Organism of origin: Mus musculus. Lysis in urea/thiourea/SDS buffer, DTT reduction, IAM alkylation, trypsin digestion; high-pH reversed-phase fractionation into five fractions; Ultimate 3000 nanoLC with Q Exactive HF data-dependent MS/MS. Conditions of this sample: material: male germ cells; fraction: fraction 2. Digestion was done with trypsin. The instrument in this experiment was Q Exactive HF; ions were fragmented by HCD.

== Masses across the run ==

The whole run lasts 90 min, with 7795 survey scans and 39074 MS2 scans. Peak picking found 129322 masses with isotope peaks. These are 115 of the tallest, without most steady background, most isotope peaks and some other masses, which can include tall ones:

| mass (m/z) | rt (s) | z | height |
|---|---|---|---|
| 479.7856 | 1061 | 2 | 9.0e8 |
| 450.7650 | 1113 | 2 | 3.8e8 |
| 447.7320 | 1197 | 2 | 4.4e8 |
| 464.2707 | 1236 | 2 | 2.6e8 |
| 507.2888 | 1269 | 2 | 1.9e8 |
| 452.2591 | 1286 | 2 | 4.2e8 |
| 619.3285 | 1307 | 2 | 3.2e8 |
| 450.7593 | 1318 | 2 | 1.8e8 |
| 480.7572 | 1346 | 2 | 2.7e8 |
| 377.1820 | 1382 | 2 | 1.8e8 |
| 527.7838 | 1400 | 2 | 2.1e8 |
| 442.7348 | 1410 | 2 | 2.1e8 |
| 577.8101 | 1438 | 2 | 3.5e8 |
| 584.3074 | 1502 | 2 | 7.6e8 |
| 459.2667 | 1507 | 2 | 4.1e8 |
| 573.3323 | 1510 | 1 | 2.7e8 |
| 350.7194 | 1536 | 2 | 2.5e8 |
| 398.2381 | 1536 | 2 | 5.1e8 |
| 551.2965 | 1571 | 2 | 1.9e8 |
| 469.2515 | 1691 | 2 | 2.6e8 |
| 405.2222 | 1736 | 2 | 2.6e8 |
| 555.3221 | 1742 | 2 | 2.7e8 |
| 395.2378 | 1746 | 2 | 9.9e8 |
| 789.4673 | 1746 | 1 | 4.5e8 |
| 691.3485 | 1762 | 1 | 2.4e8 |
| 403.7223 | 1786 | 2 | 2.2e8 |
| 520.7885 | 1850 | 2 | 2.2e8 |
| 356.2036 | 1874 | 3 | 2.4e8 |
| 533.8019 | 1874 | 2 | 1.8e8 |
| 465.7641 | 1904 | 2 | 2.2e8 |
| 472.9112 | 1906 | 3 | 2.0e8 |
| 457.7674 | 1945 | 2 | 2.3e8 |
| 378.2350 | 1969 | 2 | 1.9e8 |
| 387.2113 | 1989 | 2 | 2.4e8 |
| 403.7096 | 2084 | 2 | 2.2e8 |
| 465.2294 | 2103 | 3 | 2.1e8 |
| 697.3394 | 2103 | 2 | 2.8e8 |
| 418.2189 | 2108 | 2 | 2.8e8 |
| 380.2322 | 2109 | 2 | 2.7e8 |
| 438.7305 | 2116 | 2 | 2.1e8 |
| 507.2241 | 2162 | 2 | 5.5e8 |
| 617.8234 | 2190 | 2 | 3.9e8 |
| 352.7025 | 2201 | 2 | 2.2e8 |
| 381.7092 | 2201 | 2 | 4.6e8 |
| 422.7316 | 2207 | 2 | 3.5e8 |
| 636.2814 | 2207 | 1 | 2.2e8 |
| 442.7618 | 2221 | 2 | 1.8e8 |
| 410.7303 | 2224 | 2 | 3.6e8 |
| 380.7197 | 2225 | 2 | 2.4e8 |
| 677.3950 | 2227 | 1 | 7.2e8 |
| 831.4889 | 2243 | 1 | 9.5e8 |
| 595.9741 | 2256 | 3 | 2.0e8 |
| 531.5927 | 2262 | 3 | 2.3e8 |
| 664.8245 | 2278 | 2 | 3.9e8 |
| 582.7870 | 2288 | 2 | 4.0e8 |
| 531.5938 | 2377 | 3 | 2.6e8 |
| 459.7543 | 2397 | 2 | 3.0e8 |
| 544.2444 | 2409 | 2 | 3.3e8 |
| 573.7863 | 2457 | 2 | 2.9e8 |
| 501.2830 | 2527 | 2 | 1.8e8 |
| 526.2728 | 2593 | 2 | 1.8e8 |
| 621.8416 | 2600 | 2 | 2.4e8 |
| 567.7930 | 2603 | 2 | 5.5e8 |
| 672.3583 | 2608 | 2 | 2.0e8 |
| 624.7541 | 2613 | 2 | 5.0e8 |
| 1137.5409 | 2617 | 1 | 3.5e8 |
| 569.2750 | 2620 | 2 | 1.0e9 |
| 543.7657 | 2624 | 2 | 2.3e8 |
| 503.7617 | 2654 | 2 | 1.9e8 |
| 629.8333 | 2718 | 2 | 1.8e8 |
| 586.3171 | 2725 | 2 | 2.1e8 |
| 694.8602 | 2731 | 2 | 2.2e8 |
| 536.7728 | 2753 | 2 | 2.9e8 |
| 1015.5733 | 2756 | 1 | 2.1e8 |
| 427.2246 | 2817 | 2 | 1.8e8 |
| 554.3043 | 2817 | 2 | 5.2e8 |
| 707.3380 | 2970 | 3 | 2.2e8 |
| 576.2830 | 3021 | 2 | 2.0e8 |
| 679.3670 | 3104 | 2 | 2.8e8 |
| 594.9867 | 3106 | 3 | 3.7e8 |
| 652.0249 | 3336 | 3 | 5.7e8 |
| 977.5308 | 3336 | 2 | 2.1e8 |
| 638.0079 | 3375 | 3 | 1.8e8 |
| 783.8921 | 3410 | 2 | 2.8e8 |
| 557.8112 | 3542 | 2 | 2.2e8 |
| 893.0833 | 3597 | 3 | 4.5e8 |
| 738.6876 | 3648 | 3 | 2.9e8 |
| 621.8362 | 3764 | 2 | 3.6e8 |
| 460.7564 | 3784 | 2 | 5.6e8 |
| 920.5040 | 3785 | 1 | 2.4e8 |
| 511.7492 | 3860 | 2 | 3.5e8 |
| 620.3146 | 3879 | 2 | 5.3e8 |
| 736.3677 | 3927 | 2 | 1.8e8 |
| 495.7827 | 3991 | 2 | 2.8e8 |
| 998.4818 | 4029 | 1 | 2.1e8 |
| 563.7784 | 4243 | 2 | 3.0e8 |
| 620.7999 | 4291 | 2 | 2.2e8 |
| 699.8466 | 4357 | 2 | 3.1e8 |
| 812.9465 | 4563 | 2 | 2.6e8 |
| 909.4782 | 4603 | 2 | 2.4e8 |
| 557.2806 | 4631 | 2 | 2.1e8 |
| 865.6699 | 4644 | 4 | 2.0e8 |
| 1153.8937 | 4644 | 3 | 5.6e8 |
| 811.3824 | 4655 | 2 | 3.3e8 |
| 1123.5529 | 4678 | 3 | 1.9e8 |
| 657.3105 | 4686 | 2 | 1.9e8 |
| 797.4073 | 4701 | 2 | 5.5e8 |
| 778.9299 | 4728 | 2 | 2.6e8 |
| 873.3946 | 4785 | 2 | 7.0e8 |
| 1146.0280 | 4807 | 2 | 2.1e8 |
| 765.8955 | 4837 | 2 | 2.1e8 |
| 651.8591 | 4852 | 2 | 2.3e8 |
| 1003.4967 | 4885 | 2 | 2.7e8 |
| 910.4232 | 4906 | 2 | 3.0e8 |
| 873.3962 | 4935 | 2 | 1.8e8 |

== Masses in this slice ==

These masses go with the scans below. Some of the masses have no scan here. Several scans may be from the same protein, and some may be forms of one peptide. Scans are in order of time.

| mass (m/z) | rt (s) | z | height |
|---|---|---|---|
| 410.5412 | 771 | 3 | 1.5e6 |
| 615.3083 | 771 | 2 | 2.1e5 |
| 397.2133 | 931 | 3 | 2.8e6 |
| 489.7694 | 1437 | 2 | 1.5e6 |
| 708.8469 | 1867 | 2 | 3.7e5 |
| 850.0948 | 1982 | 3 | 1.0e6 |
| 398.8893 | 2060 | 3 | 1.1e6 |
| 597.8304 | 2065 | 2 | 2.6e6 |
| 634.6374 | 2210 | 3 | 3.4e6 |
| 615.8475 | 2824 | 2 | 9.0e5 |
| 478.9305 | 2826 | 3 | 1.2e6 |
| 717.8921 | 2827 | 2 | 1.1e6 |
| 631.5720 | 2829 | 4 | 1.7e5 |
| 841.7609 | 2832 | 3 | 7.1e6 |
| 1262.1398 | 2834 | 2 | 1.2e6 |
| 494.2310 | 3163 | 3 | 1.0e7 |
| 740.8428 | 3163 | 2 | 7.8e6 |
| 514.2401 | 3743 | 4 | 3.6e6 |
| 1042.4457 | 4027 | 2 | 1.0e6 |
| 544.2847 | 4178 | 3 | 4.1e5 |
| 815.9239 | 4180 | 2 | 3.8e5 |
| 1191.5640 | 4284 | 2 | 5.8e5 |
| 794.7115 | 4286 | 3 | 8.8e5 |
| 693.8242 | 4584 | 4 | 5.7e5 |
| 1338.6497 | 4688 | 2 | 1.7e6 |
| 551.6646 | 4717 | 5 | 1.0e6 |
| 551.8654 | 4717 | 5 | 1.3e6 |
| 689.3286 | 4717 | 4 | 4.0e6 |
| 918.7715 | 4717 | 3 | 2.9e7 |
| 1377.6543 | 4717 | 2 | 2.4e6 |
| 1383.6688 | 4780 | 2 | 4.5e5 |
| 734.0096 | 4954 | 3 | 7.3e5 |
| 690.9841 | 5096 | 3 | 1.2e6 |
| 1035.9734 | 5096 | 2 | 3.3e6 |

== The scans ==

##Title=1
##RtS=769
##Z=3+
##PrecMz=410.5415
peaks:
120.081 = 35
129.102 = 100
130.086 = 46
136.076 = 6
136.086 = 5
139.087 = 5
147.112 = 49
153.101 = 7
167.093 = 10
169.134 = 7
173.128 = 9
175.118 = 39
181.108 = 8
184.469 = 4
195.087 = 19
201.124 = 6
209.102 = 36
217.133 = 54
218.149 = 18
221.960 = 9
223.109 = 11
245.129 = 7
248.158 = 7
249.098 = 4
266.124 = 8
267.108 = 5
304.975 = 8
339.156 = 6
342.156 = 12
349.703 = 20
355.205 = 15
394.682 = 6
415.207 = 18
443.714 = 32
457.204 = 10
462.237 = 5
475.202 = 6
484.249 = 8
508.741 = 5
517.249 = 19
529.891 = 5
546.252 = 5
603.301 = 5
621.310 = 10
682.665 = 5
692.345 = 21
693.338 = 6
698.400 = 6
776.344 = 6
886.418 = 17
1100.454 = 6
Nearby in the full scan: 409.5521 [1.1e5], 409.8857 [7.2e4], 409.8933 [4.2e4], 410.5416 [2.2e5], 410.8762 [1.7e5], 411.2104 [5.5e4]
Plausible peptides:
* VPFGHAHEHAK, probability 0.99
Identified fragments: imm(F) = 120.081, y_1-H2O = 129.102, y_1-NH3 = 130.086, y_1 = 147.112, a_2 = 169.134, y_2-NH3 = 201.124, y_2 = 218.149, internal GHA = 266.124, internal FGH = 342.156, y_3 = 355.205, y_7++ = 415.207, y_8++ = 443.714, internal HAHE = 475.202, y_4 = 484.249, y_9-NH3++ = 508.741, y_9++ = 517.249, y_5-H2O = 603.301, y_5 = 621.310, y_6 = 692.345, y_8 = 886.418

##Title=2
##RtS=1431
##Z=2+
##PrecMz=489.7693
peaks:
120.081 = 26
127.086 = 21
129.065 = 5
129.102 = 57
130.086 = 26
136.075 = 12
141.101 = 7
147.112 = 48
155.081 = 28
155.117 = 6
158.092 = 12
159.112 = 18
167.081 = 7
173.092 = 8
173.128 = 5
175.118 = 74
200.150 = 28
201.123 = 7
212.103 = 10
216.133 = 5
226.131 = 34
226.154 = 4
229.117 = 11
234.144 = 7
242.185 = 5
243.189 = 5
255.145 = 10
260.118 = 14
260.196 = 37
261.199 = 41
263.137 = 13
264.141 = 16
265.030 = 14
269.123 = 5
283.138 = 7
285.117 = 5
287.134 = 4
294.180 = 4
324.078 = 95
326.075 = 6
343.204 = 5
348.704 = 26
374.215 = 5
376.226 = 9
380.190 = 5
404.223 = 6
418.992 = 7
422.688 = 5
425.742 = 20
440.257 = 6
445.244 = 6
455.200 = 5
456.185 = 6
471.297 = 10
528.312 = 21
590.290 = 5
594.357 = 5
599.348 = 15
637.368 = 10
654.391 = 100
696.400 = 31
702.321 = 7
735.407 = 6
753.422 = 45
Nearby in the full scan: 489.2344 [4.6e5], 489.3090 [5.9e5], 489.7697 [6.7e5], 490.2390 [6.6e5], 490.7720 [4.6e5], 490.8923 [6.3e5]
Plausible peptides:
* AGPGPAGPNLK, probability 0.99
Identified fragments: b_2 = 129.065, y_1-H2O = 129.102, y_1-NH3 = 130.086, y_1 = 147.112, internal GPG = 212.103, y_2-H2O = 242.185, a_4 = 255.145, y_2 = 260.196, internal GPN = 269.123, b_4 = 283.138, y_7++ = 348.704, b_5 = 380.190, y_9++ = 425.742, y_5 = 528.312, y_6 = 599.348, y_7 = 696.400, b_9-NH3 = 702.321, y_8 = 753.422

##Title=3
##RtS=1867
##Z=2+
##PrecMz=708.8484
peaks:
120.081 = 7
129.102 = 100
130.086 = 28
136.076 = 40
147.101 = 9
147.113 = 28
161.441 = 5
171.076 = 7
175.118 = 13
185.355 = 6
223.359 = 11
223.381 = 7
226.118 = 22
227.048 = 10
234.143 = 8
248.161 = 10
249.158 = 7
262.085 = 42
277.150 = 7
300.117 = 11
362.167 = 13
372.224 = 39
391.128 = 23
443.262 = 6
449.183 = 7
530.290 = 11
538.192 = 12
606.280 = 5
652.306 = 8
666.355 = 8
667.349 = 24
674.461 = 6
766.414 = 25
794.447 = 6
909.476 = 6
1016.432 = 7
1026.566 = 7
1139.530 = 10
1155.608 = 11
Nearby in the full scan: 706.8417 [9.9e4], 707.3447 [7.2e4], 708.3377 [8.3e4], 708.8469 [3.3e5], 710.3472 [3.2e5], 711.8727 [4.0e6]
Plausible peptides:
* TC(cam)EFIVHSAPQK, probability 0.99
Identified fragments: imm(F) = 120.081, y_1-H2O = 129.102, y_1-NH3 = 130.086, y_1 = 147.113, internal PQ = 226.118, b_2 = 262.085, y_3 = 372.224, b_3 = 391.128, y_4 = 443.262, y_5 = 530.290, b_4 = 538.192, y_6 = 667.349, y_7 = 766.414, y_9 = 1026.566, y_10 = 1155.608

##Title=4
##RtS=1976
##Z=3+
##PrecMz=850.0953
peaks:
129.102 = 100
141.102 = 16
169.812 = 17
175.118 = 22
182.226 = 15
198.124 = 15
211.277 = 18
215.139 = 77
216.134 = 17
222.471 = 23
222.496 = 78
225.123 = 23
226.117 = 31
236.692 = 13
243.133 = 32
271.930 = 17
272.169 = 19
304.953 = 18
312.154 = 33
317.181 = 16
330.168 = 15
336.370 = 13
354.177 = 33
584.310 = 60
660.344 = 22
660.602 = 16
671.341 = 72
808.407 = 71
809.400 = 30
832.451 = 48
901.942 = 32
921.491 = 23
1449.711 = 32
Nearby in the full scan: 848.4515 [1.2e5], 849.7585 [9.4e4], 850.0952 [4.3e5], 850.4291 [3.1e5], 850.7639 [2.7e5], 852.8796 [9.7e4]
Plausible peptides:
* ELSVTSKPQQPSESQLHSPSQPR at M+1, probability 0.90
Identified fragments: y_1 = 175.118, internal PQ-CO = 198.124, a_2 = 215.139, internal SK = 216.134, b_2-H2O = 225.123, internal PQ = 226.117, b_2 = 243.133, y_2 = 272.169, b_3-H2O = 312.154, internal TSK = 317.181, b_3 = 330.168, internal PQQ = 354.177, y_5 = 584.310, y_6 = 671.341, y_7 = 808.407, y_16++ = 901.942, y_8 = 921.491, y_13 = 1449.711

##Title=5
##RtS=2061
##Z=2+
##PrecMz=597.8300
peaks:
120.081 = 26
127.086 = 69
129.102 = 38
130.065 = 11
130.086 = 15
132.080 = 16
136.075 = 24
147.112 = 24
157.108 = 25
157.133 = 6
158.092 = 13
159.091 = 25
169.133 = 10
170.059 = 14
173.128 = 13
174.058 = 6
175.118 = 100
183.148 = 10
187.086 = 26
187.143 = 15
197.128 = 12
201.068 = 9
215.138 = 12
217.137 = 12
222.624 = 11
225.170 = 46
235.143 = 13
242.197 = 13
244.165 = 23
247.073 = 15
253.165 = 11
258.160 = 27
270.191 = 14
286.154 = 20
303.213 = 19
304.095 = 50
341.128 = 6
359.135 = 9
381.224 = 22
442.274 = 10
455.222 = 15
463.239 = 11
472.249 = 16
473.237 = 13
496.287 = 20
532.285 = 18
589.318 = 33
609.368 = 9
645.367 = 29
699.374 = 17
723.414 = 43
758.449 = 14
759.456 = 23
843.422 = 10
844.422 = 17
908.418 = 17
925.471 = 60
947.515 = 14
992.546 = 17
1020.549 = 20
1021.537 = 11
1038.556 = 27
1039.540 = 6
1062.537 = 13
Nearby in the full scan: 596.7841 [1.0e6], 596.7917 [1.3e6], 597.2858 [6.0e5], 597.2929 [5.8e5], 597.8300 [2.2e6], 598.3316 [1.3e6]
Plausible peptides:
* RLPELNPAER, probability 0.99
Identified fragments: y_1-H2O = 157.108, y_1-NH3 = 158.092, y_1 = 175.118, a_2 = 242.197, b_2-NH3 = 253.165, b_2 = 270.191, y_2-H2O = 286.154, y_4-NH3 = 455.222, y_8++ = 463.239, y_4 = 472.249, b_4 = 496.287, precursor-NH3++ = 589.318, b_5 = 609.368, y_6 = 699.374, b_6 = 723.414, y_8 = 925.471, a_9 = 992.546, b_9 = 1020.549, y_9-NH3 = 1021.537, y_9 = 1038.556

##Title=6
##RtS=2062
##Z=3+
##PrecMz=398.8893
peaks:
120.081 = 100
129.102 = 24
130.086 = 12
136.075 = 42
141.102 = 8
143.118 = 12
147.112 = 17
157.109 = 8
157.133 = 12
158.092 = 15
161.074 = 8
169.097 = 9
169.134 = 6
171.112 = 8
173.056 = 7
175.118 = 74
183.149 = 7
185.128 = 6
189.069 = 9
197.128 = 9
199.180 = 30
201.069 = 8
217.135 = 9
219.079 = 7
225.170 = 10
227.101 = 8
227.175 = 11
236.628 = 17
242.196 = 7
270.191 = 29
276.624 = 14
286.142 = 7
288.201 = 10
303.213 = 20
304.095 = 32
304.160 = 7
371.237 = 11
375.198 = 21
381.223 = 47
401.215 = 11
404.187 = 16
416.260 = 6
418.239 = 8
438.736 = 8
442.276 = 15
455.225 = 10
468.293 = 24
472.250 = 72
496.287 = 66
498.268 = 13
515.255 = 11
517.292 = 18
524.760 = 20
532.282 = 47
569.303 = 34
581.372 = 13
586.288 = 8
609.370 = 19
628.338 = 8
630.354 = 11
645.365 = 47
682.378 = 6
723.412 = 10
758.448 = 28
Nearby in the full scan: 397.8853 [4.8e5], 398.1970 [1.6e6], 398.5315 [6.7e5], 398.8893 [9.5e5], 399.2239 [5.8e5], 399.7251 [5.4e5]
Same neutral mass as scan 5, in a different charge state and at about the same time. Shared peaks include scan 5's b_2, b_4, b_5, b_6, y_1 and y_4.
Plausible peptides:
* RLPELNPAER, probability 0.99
Identified fragments: y_1-H2O = 157.109, y_1-NH3 = 158.092, y_1 = 175.118, y_4++ = 236.628, a_2 = 242.196, b_2 = 270.191, y_2 = 304.160, y_3 = 375.198, y_4-NH3 = 455.225, a_4 = 468.293, y_4 = 472.250, b_4 = 496.287, a_5 = 581.372, y_5 = 586.288, b_5 = 609.370, b_6 = 723.412

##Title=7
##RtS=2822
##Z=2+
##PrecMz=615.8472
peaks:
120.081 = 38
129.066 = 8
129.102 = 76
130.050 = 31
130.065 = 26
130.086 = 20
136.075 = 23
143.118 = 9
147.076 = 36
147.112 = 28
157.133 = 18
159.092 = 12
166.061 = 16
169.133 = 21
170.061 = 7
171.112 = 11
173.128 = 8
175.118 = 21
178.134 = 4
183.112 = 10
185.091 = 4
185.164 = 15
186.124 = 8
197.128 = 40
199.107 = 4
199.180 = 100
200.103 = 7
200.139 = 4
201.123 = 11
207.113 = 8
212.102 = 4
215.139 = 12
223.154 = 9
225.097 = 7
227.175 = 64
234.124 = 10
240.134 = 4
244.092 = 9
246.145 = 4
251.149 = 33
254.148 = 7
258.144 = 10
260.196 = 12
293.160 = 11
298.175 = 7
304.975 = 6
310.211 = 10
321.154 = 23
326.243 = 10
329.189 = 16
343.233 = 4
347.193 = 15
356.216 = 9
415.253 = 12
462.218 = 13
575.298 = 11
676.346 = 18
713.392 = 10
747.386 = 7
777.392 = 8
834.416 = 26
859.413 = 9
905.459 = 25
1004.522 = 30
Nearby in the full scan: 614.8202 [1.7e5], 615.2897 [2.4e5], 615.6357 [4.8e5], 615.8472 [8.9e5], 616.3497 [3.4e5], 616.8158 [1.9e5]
Plausible peptides:
* LIVASATLDAEK, probability 0.99
Identified fragments: y_1-H2O = 129.102, y_1-NH3 = 130.086, y_1 = 147.112, a_2 = 199.180, b_2 = 227.175, y_2-H2O = 258.144, b_3 = 326.243, y_3 = 347.193, y_4 = 462.218, y_5 = 575.298, y_6 = 676.346, y_7 = 747.386, y_8 = 834.416, y_9 = 905.459, y_10 = 1004.522

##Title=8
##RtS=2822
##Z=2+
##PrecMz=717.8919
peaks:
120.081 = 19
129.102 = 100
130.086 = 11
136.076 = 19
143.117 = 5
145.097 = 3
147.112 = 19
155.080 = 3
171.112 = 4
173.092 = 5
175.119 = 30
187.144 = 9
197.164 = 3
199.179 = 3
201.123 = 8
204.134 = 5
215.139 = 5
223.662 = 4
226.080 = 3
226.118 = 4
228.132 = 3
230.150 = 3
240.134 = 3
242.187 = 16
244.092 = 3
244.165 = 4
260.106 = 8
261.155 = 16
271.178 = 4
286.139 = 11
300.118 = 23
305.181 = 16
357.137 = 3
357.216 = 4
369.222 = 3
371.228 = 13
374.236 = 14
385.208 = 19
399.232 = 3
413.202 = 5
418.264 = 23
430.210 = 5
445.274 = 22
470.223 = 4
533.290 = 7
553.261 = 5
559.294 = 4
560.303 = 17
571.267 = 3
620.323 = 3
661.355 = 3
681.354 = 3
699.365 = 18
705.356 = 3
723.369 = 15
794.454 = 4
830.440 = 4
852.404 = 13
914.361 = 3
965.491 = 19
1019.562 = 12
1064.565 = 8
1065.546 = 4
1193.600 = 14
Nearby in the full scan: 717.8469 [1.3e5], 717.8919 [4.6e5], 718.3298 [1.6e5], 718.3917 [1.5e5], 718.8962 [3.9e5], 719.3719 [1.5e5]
Plausible peptides:
* LKEVLEYN(deam)ALGGK, probability 0.99
Identified fragments: y_1-H2O = 129.102, y_1-NH3 = 130.086, imm(Y) = 136.076, y_1 = 147.112, y_2 = 204.134, internal LGG = 228.132, b_2 = 242.187, y_3 = 261.155, y_4-NH3 = 357.216, b_3 = 371.228, y_4 = 374.236, y_5 = 445.274, y_6 = 560.303, y_12++ = 661.355, y_7 = 723.369, y_8 = 852.404, y_9 = 965.491, y_10 = 1064.565, y_11 = 1193.600

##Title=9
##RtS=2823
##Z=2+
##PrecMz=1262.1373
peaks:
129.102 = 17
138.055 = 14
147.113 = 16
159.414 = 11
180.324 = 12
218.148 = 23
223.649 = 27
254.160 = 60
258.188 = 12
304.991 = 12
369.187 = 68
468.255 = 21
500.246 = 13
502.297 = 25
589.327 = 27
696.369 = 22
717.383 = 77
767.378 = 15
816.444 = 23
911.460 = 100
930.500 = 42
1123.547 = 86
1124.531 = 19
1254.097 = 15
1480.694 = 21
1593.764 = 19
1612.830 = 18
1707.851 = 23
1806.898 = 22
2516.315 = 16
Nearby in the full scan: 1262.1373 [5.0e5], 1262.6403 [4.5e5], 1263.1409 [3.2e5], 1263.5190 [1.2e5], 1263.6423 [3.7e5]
Plausible peptides:
* RPDVVESQPDAASQLNVGASGNLAK, probability 0.99
Identified fragments: y_1-H2O = 129.102, y_1 = 147.113, y_2 = 218.148, b_2 = 254.160, b_3 = 369.187, b_4 = 468.255, y_5 = 502.297, y_6 = 589.327, b_6 = 696.369, y_8 = 717.383, y_9 = 816.444, b_8 = 911.460, y_10 = 930.500, b_10 = 1123.547, b_14 = 1480.694, b_15 = 1593.764, y_17 = 1612.830, b_16 = 1707.851, b_17 = 1806.898

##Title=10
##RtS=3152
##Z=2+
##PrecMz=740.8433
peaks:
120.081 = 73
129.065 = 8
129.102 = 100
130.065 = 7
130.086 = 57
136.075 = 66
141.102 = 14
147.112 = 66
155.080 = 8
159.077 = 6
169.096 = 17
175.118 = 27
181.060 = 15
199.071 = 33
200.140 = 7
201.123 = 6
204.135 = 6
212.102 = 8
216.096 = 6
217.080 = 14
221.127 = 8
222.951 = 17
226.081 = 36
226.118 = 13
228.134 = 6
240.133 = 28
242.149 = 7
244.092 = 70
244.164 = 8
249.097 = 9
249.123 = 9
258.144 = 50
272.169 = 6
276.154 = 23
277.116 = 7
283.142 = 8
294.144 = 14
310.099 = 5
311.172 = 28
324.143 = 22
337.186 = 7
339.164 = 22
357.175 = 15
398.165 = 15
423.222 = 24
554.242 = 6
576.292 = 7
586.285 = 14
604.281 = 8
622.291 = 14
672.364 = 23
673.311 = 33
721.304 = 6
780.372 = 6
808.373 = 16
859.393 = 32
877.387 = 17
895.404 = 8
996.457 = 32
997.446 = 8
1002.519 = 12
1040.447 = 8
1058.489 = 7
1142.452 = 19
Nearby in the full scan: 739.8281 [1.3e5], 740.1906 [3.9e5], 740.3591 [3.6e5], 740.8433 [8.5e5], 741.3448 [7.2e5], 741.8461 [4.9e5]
Plausible peptides:
* ENLQHWSYFEK, probability 0.99
Identified fragments: imm(F) = 120.081, y_1-H2O = 129.102, y_1-NH3 = 130.086, imm(Y) = 136.075, y_1 = 147.112, internal NL-CO = 200.140, a_2 = 216.096, b_2-H2O = 226.081, internal NL = 228.134, internal LQ = 242.149, b_2 = 244.092, internal FE-CO = 249.123, y_2-H2O = 258.144, y_2 = 276.154, internal FE = 277.116, internal HW = 324.143, b_3-H2O = 339.164, b_3 = 357.175, y_3 = 423.222, y_8-NH3++ = 554.242, y_4 = 586.285, b_5-H2O = 604.281, b_5 = 622.291, y_5 = 673.311, a_6 = 780.372, b_6 = 808.373, y_6 = 859.393, b_7-H2O = 877.387, b_7 = 895.404, y_7 = 996.457, b_8-H2O = 1040.447

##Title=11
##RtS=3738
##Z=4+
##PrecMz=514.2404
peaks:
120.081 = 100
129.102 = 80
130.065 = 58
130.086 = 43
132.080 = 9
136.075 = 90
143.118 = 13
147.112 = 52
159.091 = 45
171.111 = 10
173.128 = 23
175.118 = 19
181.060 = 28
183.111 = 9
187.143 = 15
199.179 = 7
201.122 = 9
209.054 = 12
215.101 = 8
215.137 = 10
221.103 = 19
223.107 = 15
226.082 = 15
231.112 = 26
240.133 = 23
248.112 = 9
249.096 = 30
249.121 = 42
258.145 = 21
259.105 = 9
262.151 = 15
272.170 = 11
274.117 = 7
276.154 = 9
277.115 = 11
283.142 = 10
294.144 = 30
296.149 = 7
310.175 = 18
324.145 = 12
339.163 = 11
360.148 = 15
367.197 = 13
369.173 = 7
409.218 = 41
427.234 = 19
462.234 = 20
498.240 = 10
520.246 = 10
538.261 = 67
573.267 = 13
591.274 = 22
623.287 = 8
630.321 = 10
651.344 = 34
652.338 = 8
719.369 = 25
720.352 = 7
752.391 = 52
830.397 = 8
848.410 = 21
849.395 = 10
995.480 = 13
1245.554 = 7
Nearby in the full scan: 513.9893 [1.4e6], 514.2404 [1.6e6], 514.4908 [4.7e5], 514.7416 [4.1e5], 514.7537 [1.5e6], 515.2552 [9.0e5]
Plausible peptides:
* ENLQHWSYFEKEWEK at M+1, probability 0.99
Identified fragments: imm(F) = 120.081, y_1-H2O = 129.102, y_2-NH3++ = 130.065, y_1-NH3 = 130.086, imm(Y) = 136.075, y_1 = 147.112, imm(W) = 159.091, y_3-NH3++ = 223.107, b_2-H2O = 226.082, y_2-H2O = 258.145, y_2 = 276.154, b_3-H2O = 339.163, y_3 = 462.234, y_7++ = 498.240, y_4-H2O = 573.267, y_4 = 591.274, y_9++ = 623.287, y_5 = 719.369, y_6-H2O = 830.397, y_6 = 848.410, y_7 = 995.480

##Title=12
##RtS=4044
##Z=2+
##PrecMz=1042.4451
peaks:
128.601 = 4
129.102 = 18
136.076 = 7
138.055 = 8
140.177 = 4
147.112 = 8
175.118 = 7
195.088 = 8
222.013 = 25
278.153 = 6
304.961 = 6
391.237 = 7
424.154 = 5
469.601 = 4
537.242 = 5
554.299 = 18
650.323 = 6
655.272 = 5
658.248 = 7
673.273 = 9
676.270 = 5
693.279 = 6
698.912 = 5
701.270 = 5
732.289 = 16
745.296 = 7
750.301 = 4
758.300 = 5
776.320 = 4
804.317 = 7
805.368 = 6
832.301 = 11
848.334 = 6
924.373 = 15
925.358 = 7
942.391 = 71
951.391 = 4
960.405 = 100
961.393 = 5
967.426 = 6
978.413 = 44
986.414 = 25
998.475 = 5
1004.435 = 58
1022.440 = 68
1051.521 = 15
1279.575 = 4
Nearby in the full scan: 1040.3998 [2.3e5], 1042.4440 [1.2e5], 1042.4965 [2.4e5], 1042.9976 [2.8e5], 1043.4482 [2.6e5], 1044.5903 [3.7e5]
Plausible peptides: not identified

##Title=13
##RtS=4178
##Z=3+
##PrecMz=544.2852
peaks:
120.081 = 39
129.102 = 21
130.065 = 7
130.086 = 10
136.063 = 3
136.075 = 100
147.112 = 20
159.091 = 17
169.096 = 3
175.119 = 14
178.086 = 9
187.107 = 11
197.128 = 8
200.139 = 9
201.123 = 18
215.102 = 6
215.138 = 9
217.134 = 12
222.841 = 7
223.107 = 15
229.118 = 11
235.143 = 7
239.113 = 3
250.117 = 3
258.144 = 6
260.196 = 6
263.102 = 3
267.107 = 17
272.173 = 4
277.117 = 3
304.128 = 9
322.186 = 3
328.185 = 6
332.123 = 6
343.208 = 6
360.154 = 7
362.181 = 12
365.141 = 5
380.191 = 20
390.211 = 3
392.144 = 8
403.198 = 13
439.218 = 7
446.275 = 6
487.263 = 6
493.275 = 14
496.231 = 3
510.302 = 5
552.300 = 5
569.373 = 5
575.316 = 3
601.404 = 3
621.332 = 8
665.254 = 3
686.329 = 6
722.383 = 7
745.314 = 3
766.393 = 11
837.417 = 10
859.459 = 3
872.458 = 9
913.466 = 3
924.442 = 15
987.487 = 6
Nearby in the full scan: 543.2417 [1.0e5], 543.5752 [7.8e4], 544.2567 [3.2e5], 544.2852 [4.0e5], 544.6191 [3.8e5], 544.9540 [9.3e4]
Plausible peptides:
* HELLQPFN(deam)VLYEK, probability 0.98
Identified fragments: imm(F) = 120.081, y_1-H2O = 129.102, y_1-NH3 = 130.086, imm(Y) = 136.075, y_1 = 147.112, internal N(deam)V-CO = 187.107, internal N(deam)V = 215.102, a_2 = 239.113, y_2-H2O = 258.144, internal FN(deam) = 263.102, b_2 = 267.107, internal N(deam)VL = 328.185, internal PFN(deam) = 360.154, b_3-H2O = 362.181, b_3 = 380.191, y_3 = 439.218, b_4 = 493.275, y_4 = 552.300, b_5 = 621.332, y_6 = 766.393, y_7 = 913.466

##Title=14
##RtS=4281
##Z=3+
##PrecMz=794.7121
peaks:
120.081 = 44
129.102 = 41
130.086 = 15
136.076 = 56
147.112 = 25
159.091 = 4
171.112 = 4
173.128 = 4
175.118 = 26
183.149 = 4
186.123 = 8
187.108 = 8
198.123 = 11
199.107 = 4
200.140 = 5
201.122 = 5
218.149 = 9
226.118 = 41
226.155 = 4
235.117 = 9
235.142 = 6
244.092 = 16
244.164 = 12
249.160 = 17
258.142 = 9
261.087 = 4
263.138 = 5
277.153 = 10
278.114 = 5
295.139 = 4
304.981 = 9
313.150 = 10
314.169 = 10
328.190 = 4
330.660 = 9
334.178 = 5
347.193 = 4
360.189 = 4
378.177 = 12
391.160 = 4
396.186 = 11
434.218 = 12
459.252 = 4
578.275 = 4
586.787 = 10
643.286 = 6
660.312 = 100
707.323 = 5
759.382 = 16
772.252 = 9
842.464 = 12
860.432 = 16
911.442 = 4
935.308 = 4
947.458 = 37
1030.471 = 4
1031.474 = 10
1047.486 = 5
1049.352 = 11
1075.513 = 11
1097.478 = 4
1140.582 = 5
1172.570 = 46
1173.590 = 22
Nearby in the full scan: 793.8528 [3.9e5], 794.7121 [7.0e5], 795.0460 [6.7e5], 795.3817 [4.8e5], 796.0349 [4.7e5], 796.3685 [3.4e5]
Plausible peptides:
* LYTEEAFDQLPQSTVPEMQR, probability 0.99
Identified fragments: imm(F) = 120.081, imm(Y) = 136.076, internal TV-CO = 173.128, y_1 = 175.118, internal PQ-CO = 198.123, internal TV = 201.122, internal PQ = 226.118, internal DQ = 244.092, a_2 = 249.160, b_2 = 277.153, internal PQS-H2O = 295.139, internal PQS = 313.150, y_5++ = 330.660, b_3-H2O = 360.189, internal FDQ = 391.160, y_3 = 434.218, y_10-NH3++ = 578.275, y_10++ = 586.787, y_5-NH3 = 643.286, y_5 = 660.312, b_6 = 707.323, y_6 = 759.382, y_7 = 860.432, y_8 = 947.458, y_9 = 1075.513, b_9 = 1097.478, y_10 = 1172.570

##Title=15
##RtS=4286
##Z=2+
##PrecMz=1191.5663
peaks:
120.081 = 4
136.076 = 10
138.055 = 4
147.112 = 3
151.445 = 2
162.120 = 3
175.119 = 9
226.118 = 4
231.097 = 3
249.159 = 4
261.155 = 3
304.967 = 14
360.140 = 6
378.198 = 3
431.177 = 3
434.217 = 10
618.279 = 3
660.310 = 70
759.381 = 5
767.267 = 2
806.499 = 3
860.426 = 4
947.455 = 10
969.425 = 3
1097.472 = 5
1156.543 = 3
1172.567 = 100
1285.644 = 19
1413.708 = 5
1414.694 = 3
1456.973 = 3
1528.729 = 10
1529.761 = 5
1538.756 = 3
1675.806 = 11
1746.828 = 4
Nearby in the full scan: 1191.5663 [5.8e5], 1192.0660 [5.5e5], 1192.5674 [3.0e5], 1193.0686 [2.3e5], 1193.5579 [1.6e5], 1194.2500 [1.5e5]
Same neutral mass as scan 14, at another charge and at about the same time. The peaks in common include that scan's b_9, y_1, y_3, y_5, y_6, y_7, y_8 and y_10.
Plausible peptides:
* LYTEEAFDQLPQSTVPEMQR, probability 0.99
Identified fragments: imm(F) = 120.081, imm(Y) = 136.076, y_1 = 175.119, internal PQ = 226.118, internal TE = 231.097, a_2 = 249.159, internal TEE = 360.140, b_3 = 378.198, internal TEEA = 431.177, y_3 = 434.217, b_5-H2O = 618.279, y_5 = 660.310, y_6 = 759.381, y_7 = 860.426, y_8 = 947.455, b_8 = 969.425, b_9 = 1097.472, y_10 = 1172.567, y_11 = 1285.644, y_12 = 1413.708, y_13 = 1528.729, y_14 = 1675.806, y_15 = 1746.828

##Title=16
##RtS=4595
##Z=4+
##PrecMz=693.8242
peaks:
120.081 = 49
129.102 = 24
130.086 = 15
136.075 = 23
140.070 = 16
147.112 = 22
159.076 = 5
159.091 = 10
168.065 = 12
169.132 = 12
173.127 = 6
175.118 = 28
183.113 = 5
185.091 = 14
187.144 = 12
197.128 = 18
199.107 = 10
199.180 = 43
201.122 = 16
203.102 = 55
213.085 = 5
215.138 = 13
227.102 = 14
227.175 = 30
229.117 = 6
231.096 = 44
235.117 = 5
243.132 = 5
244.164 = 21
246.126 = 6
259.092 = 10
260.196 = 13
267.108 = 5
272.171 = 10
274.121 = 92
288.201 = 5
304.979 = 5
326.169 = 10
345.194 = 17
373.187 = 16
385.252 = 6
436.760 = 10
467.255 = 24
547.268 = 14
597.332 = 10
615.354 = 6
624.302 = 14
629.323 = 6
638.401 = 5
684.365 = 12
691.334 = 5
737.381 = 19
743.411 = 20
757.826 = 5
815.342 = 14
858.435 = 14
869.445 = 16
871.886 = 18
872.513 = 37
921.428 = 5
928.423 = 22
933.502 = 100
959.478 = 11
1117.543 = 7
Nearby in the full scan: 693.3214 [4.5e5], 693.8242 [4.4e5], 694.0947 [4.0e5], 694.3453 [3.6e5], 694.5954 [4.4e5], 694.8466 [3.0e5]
Plausible peptides:
* VSDDTVMHLATAEALM(ox)EAGQSPDLPR at M+2, probability 0.30
* VSDDTVM(ox)HLATAEALMEAGQSPDLPR at M+2, probability 0.20
* VSDDTVMHLATAEALM(ox)EAGQ(deam)SPDLPR at M+1, probability 0.10
Identified fragments for the leading candidate: y_1 = 175.118, y_2 = 272.171, y_3 = 385.252, y_5 = 597.332, y_6 = 684.365, y_8 = 869.445

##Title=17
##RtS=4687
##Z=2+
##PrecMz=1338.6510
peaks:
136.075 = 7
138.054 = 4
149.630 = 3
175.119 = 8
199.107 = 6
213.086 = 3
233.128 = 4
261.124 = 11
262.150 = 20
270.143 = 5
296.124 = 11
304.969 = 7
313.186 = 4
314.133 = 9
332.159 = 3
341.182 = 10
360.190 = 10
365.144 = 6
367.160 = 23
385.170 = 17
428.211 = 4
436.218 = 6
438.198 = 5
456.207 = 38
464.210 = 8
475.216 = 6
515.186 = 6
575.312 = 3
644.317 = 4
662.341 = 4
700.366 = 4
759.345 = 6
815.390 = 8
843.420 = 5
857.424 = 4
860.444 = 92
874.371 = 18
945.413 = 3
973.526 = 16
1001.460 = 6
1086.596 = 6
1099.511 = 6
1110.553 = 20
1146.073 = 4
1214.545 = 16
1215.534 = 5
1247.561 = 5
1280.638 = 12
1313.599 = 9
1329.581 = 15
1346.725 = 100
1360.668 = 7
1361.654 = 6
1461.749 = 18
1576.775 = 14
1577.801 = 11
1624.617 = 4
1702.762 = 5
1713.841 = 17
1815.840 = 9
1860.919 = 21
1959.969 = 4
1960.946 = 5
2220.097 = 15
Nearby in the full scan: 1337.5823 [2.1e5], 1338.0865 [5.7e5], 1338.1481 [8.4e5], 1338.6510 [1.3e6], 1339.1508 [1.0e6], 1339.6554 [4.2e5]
Plausible peptides:
* DPTAAPYVFHDDPYLIPTSALESR at M+1, probability 0.99
Identified fragments: imm(Y) = 136.075, y_1 = 175.119, internal PT = 199.107, b_2 = 213.086, internal PY-CO = 233.128, internal PY = 261.124, y_2 = 262.150, internal PTA = 270.143, b_3-H2O = 296.124, b_3 = 314.133, internal APY = 332.159, internal PTAA = 341.182, internal PYV = 360.190, b_4-H2O = 367.160, b_4 = 385.170, a_5 = 428.211, b_5-H2O = 438.198, b_5 = 456.207, internal FHDD = 515.186, y_5 = 575.312, internal PYVFH = 644.317, y_6 = 662.341, internal PYVFHD = 759.345, b_8 = 815.390, y_8-NH3 = 843.420, y_15++ = 857.424, y_8 = 860.444, y_9 = 973.526, y_10 = 1086.596, b_10 = 1099.511, y_19++ = 1110.553, y_20++ = 1146.073, b_11 = 1214.545, y_23++ = 1280.638, b_12 = 1329.581, y_12 = 1346.725, y_13 = 1461.749, y_14 = 1576.775, b_15 = 1702.762, y_15 = 1713.841, b_16 = 1815.840, y_16 = 1860.919, y_17 = 1959.969, y_19 = 2220.097

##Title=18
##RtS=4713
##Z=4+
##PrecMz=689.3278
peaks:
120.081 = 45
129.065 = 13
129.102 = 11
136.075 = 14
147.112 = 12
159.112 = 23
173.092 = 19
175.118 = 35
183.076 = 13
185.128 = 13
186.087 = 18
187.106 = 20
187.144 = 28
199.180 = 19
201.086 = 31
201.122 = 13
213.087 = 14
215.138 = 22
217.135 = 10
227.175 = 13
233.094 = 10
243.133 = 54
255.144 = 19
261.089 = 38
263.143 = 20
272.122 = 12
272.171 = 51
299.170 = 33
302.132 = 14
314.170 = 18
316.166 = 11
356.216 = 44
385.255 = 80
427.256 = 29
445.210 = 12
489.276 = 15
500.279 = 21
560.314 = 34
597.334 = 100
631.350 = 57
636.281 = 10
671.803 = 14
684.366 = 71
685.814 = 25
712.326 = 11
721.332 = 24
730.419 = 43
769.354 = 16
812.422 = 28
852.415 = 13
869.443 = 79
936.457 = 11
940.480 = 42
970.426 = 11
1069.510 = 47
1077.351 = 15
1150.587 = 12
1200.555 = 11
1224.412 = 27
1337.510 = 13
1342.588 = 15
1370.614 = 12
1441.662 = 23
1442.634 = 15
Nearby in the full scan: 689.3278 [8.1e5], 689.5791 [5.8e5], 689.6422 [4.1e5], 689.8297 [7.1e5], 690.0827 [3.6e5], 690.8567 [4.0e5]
Plausible peptides:
* VSDDTVMHLATAEALMEAGQSPDLPR, probability 0.99
Identified fragments: internal AG = 129.065, a_2 = 159.112, internal AT = 173.092, y_1 = 175.118, internal AE-H2O = 183.076, internal LA = 185.128, internal GQ = 186.087, b_2 = 187.106, internal AE = 201.086, internal TV = 201.122, internal PD = 213.087, internal ME-CO = 233.094, y_2-NH3 = 255.144, internal ME = 261.089, internal AEA = 272.122, y_2 = 272.171, y_5++ = 299.170, b_3 = 302.132, internal EAL = 314.170, internal ALM = 316.166, y_3 = 385.255, internal EALM = 445.210, y_4 = 500.279, y_5 = 597.334, y_6 = 684.366, b_13++ = 685.814, b_14-H2O++ = 712.326, b_14++ = 721.332, y_7 = 812.422, y_8-NH3 = 852.415, y_8 = 869.443, y_9 = 940.480, y_11 = 1200.555, b_13 = 1370.614, b_14 = 1441.662

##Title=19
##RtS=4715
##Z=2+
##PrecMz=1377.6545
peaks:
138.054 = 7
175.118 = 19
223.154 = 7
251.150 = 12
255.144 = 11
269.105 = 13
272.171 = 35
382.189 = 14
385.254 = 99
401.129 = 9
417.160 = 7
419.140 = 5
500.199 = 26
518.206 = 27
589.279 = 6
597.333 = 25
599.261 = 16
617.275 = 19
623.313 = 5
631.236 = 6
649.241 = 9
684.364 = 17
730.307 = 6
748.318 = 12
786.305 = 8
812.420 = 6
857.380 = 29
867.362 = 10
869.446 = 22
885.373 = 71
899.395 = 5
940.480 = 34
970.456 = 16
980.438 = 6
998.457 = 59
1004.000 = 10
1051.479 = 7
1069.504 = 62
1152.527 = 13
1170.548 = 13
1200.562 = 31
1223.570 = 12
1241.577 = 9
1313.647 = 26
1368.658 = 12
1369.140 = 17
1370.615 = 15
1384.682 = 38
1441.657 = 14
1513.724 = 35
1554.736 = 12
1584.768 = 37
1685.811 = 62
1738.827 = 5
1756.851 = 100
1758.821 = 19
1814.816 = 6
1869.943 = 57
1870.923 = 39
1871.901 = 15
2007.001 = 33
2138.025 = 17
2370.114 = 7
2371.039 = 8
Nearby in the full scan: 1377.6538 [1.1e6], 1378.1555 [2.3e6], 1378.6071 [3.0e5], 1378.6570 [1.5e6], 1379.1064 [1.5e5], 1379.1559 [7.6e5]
The same neutral mass as scan 18, at another charge and at about the same time. Recurring here: scan 18's y_2, y_3, y_5, y_6, y_7, y_8, y_9 and y_11.
Plausible peptides:
* VSDDTVMHLATAEALMEAGQSPDLPR, probability 0.99
Identified fragments: y_1 = 175.118, internal HL-CO = 223.154, internal HL = 251.150, y_2-NH3 = 255.144, internal MH = 269.105, y_2 = 272.171, internal MHL = 382.189, y_3 = 385.254, b_4 = 417.160, internal SDDT = 419.140, b_5-H2O = 500.199, b_5 = 518.206, a_6 = 589.279, y_5 = 597.333, b_6-H2O = 599.261, b_6 = 617.275, y_6 = 684.364, b_7-H2O = 730.307, b_7 = 748.318, y_7 = 812.420, a_8 = 857.380, b_8-H2O = 867.362, y_8 = 869.446, b_8 = 885.373, y_9 = 940.480, a_9 = 970.456, b_9-H2O = 980.438, b_9 = 998.457, y_19++ = 1004.000, b_10-H2O = 1051.479, b_11-H2O = 1152.527, b_11 = 1170.548, y_11 = 1200.562, b_12-H2O = 1223.570, b_12 = 1241.577, y_12 = 1313.647, precursor-H2O++ = 1368.658, precursor-NH3++ = 1369.140, b_13 = 1370.615, y_13 = 1384.682, b_14 = 1441.657, y_14 = 1513.724, b_15 = 1554.736, y_15 = 1584.768, y_17-H2O = 1738.827, y_17 = 1756.851, b_17 = 1814.816, y_18 = 1869.943, y_19 = 2007.001, y_20 = 2138.025

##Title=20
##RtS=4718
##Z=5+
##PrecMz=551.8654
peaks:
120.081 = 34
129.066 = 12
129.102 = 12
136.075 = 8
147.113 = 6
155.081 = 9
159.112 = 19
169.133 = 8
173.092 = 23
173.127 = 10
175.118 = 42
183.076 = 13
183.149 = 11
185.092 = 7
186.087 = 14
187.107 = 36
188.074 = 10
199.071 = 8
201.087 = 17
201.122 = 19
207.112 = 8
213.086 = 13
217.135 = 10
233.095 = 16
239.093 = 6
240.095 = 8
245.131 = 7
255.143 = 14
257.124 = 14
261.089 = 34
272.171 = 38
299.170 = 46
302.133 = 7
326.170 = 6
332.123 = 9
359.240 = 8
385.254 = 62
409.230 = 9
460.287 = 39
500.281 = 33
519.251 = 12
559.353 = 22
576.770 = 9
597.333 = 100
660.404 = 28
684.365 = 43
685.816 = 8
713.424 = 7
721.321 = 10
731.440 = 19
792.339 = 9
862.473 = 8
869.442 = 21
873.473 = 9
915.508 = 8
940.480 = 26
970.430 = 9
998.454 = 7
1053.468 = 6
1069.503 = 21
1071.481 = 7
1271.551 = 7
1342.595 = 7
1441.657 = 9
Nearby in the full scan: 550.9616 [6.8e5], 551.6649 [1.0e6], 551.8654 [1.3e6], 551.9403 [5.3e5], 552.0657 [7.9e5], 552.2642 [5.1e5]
Plausible peptides:
* VSDDTVMHLATAEALMEAGQSPDLPR at M+1, probability 0.99
Identified fragments: internal AG = 129.066, internal AT-H2O = 155.081, a_2 = 159.112, internal AT = 173.092, internal TV-CO = 173.127, y_1 = 175.118, internal AE-H2O = 183.076, internal SP = 185.092, internal GQ = 186.087, b_2 = 187.107, internal AE = 201.087, internal TV = 201.122, internal PD = 213.086, internal LM-CO = 217.135, internal ME-CO = 233.095, internal LM = 245.131, y_2-NH3 = 255.143, internal AGQ = 257.124, internal ME = 261.089, y_2 = 272.171, y_5++ = 299.170, b_3 = 302.133, internal PDL = 326.170, internal MEA = 332.123, y_3 = 385.254, y_4 = 500.281, b_11-H2O++ = 576.770, y_5 = 597.333, y_6 = 684.365, b_13++ = 685.816, y_8 = 869.442, y_9 = 940.480, b_9 = 998.454, b_10 = 1069.503, b_14 = 1441.657

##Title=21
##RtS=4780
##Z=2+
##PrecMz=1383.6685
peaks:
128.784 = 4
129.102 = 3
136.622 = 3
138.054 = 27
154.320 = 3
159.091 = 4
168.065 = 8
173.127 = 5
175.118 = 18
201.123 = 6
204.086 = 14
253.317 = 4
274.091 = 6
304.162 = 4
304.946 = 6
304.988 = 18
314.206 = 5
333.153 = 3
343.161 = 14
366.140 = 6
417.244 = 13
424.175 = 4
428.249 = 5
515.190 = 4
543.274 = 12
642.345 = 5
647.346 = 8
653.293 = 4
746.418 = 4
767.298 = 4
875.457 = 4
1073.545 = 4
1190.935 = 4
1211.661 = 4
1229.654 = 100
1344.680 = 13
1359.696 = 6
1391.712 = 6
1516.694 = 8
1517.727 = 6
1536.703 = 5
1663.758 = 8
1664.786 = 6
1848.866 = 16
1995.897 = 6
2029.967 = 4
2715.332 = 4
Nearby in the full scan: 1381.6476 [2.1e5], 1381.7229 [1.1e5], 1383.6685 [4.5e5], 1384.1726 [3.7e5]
Plausible peptides:
* SLLNDVQFGQFGDDPKEEVMVLER at M+1, probability 0.99
Identified fragments: a_2 = 173.127, y_1 = 175.118, b_2 = 201.123, y_2 = 304.162, b_3 = 314.206, internal QFG = 333.153, internal LND = 343.161, y_3 = 417.244, b_4 = 428.249, b_5 = 543.274, b_6 = 642.345, y_5 = 647.346, y_6 = 746.418, y_7 = 875.457, y_10 = 1229.654, y_11 = 1344.680, b_14 = 1536.703, y_16 = 1848.866

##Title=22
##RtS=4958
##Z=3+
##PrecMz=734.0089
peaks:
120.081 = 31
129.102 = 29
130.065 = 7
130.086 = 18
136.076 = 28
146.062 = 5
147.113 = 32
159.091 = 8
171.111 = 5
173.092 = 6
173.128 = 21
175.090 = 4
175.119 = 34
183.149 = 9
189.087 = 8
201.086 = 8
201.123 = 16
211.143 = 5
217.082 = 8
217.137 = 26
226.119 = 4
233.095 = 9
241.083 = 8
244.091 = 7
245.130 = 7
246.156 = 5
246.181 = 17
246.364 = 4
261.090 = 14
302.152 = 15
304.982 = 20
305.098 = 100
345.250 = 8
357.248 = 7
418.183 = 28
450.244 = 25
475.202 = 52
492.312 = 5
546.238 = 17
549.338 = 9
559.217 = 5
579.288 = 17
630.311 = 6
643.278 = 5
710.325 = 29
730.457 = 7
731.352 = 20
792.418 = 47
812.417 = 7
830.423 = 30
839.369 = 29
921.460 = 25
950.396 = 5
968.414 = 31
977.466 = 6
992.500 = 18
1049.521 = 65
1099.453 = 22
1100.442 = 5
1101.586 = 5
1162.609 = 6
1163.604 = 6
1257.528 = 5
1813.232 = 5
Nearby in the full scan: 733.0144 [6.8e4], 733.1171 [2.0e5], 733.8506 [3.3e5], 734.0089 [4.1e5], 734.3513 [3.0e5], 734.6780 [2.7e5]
Plausible peptides:
* KTLN(deam)ASDVLSAMEEMEFQR, probability 0.90
Identified fragments: imm(F) = 120.081, y_1 = 175.119, y_3 = 450.244, y_4 = 579.288, y_5 = 710.325, b_7 = 731.352, b_8-H2O = 812.417, b_8 = 830.423, y_6 = 839.369, y_7-H2O = 950.396, y_7 = 968.414, y_8 = 1099.453, b_11 = 1101.586, y_10 = 1257.528

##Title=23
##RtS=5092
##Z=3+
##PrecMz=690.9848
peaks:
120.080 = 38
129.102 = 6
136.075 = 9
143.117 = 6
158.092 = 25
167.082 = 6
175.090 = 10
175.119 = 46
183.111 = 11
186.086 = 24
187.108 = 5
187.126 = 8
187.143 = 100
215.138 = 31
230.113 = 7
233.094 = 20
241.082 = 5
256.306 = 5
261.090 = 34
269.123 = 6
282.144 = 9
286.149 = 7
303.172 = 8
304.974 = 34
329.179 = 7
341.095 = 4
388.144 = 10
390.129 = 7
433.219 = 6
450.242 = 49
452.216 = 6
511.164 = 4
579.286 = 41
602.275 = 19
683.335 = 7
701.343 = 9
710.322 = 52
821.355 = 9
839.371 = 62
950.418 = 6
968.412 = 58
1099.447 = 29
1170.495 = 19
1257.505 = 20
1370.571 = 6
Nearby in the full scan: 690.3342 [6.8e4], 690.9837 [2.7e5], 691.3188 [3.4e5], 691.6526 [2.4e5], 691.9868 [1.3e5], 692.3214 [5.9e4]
Relative to scan 22, this peptide measures about 129.07 Da lighter. Shared peaks include scan 22's y_1, y_3, y_4, y_5, y_6, y_7, y_8 and y_10. Shifted by that mass: scan 22's b_7 to 602.275 (b_6 here), b_8 to 701.343 (b_7 here).
Plausible peptides:
* TLNASDVLSAMEEMEFQR, probability 0.99
Identified fragments: imm(F) = 120.080, y_1-NH3 = 158.092, y_1 = 175.119, internal NA = 186.086, a_2 = 187.143, b_2 = 215.138, internal ME-CO = 233.094, internal ME = 261.090, y_2-NH3 = 286.149, y_2 = 303.172, b_3 = 329.179, internal NASD = 388.144, internal MEE = 390.129, y_3-NH3 = 433.219, y_3 = 450.242, y_4 = 579.286, b_6 = 602.275, b_7-H2O = 683.335, b_7 = 701.343, y_5 = 710.322, y_6-H2O = 821.355, y_6 = 839.371, y_7-H2O = 950.418, y_7 = 968.412, y_8 = 1099.447, y_9 = 1170.495, y_10 = 1257.505

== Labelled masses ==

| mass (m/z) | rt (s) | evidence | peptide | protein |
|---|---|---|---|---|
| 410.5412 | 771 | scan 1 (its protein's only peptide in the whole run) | VPFGHAHEHAK | Armc6 (rests on one peptide) |
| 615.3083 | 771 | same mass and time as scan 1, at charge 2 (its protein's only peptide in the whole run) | VPFGHAHEHAK | Armc6 (rests on one peptide) |
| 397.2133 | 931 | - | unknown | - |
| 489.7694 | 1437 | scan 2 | AGPGPAGPNLK | Asb1 |
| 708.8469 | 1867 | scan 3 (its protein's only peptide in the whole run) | TC(cam)EFIVHSAPQK | Vps26c (rests on one peptide) |
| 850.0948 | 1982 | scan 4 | ELSVTSKPQQPSESQLHSPSQPR at M+1 | Ttf2 |
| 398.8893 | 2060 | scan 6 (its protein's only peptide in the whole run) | RLPELNPAER | Galt (rests on one peptide) |
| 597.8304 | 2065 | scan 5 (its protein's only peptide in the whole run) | RLPELNPAER | Galt (rests on one peptide) |
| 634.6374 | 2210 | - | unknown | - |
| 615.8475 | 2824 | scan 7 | LIVASATLDAEK | Dhx35 |
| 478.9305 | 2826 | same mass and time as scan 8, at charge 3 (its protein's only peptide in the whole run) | LKEVLEYN(deam)ALGGK | Fdps (rests on one peptide) |
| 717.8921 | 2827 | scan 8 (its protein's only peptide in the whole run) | LKEVLEYN(deam)ALGGK | Fdps (rests on one peptide) |
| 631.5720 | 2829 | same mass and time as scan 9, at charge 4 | RPDVVESQPDAASQLNVGASGNLAK | Mat2b |
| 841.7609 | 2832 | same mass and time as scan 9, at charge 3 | RPDVVESQPDAASQLNVGASGNLAK | Mat2b |
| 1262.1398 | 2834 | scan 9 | RPDVVESQPDAASQLNVGASGNLAK | Mat2b |
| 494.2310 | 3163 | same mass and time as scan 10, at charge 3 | ENLQHWSYFEK | Adprh |
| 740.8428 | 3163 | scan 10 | ENLQHWSYFEK | Adprh |
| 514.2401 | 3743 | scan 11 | ENLQHWSYFEKEWEK at M+1 | Adprh |
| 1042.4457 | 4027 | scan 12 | unknown | - |
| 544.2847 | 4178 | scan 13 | HELLQPFN(deam)VLYEK | Pa2g4 |
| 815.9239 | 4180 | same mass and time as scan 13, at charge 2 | HELLQPFN(deam)VLYEK | Pa2g4 |
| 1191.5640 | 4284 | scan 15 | LYTEEAFDQLPQSTVPEMQR | Dhx35 |
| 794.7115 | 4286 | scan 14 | LYTEEAFDQLPQSTVPEMQR | Dhx35 |
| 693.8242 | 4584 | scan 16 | VSDDTVMHLATAEALM(ox)EAGQSPDLPR at M+2 (only a guess) | Adprh, if the peptide is right |
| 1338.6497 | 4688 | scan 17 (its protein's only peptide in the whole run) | DPTAAPYVFHDDPYLIPTSALESR at M+1 | Ptcd3 (rests on one peptide) |
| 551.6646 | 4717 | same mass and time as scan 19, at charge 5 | VSDDTVMHLATAEALMEAGQSPDLPR | Adprh |
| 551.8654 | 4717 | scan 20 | VSDDTVMHLATAEALMEAGQSPDLPR at M+1 | Adprh |
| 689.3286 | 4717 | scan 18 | VSDDTVMHLATAEALMEAGQSPDLPR | Adprh |
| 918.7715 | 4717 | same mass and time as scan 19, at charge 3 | VSDDTVMHLATAEALMEAGQSPDLPR | Adprh |
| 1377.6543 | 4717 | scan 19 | VSDDTVMHLATAEALMEAGQSPDLPR | Adprh |
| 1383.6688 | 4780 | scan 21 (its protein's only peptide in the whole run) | SLLNDVQFGQFGDDPKEEVMVLER at M+1 | Ccnk (rests on one peptide) |
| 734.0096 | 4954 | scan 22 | KTLN(deam)ASDVLSAMEEMEFQR | Pole3 |
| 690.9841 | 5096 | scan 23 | TLNASDVLSAMEEMEFQR | Pole3 |
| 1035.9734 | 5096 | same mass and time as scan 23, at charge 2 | TLNASDVLSAMEEMEFQR | Pole3 |

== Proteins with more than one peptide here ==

- Scans 7, 14 and 15: 2 peptides of Probable ATP-dependent RNA helicase DHX35 (Dhx35, A2ACQ1). These scans cover residues 204-215 and 405-424 of its 703 residues.
- Scans 10, 11, 18, 19 and 20: 3 peptides of ADP-ribosylhydrolase ARH1 (Adprh, P54923). These scans cover residues 58-83 and 220-234 of its 362 residues. Scan 16 may belong here too.
- Scans 22 and 23: 2 peptides of DNA polymerase epsilon subunit 3 (Pole3, Q9JKP7). These scans cover residues 62-80 of its 145 residues.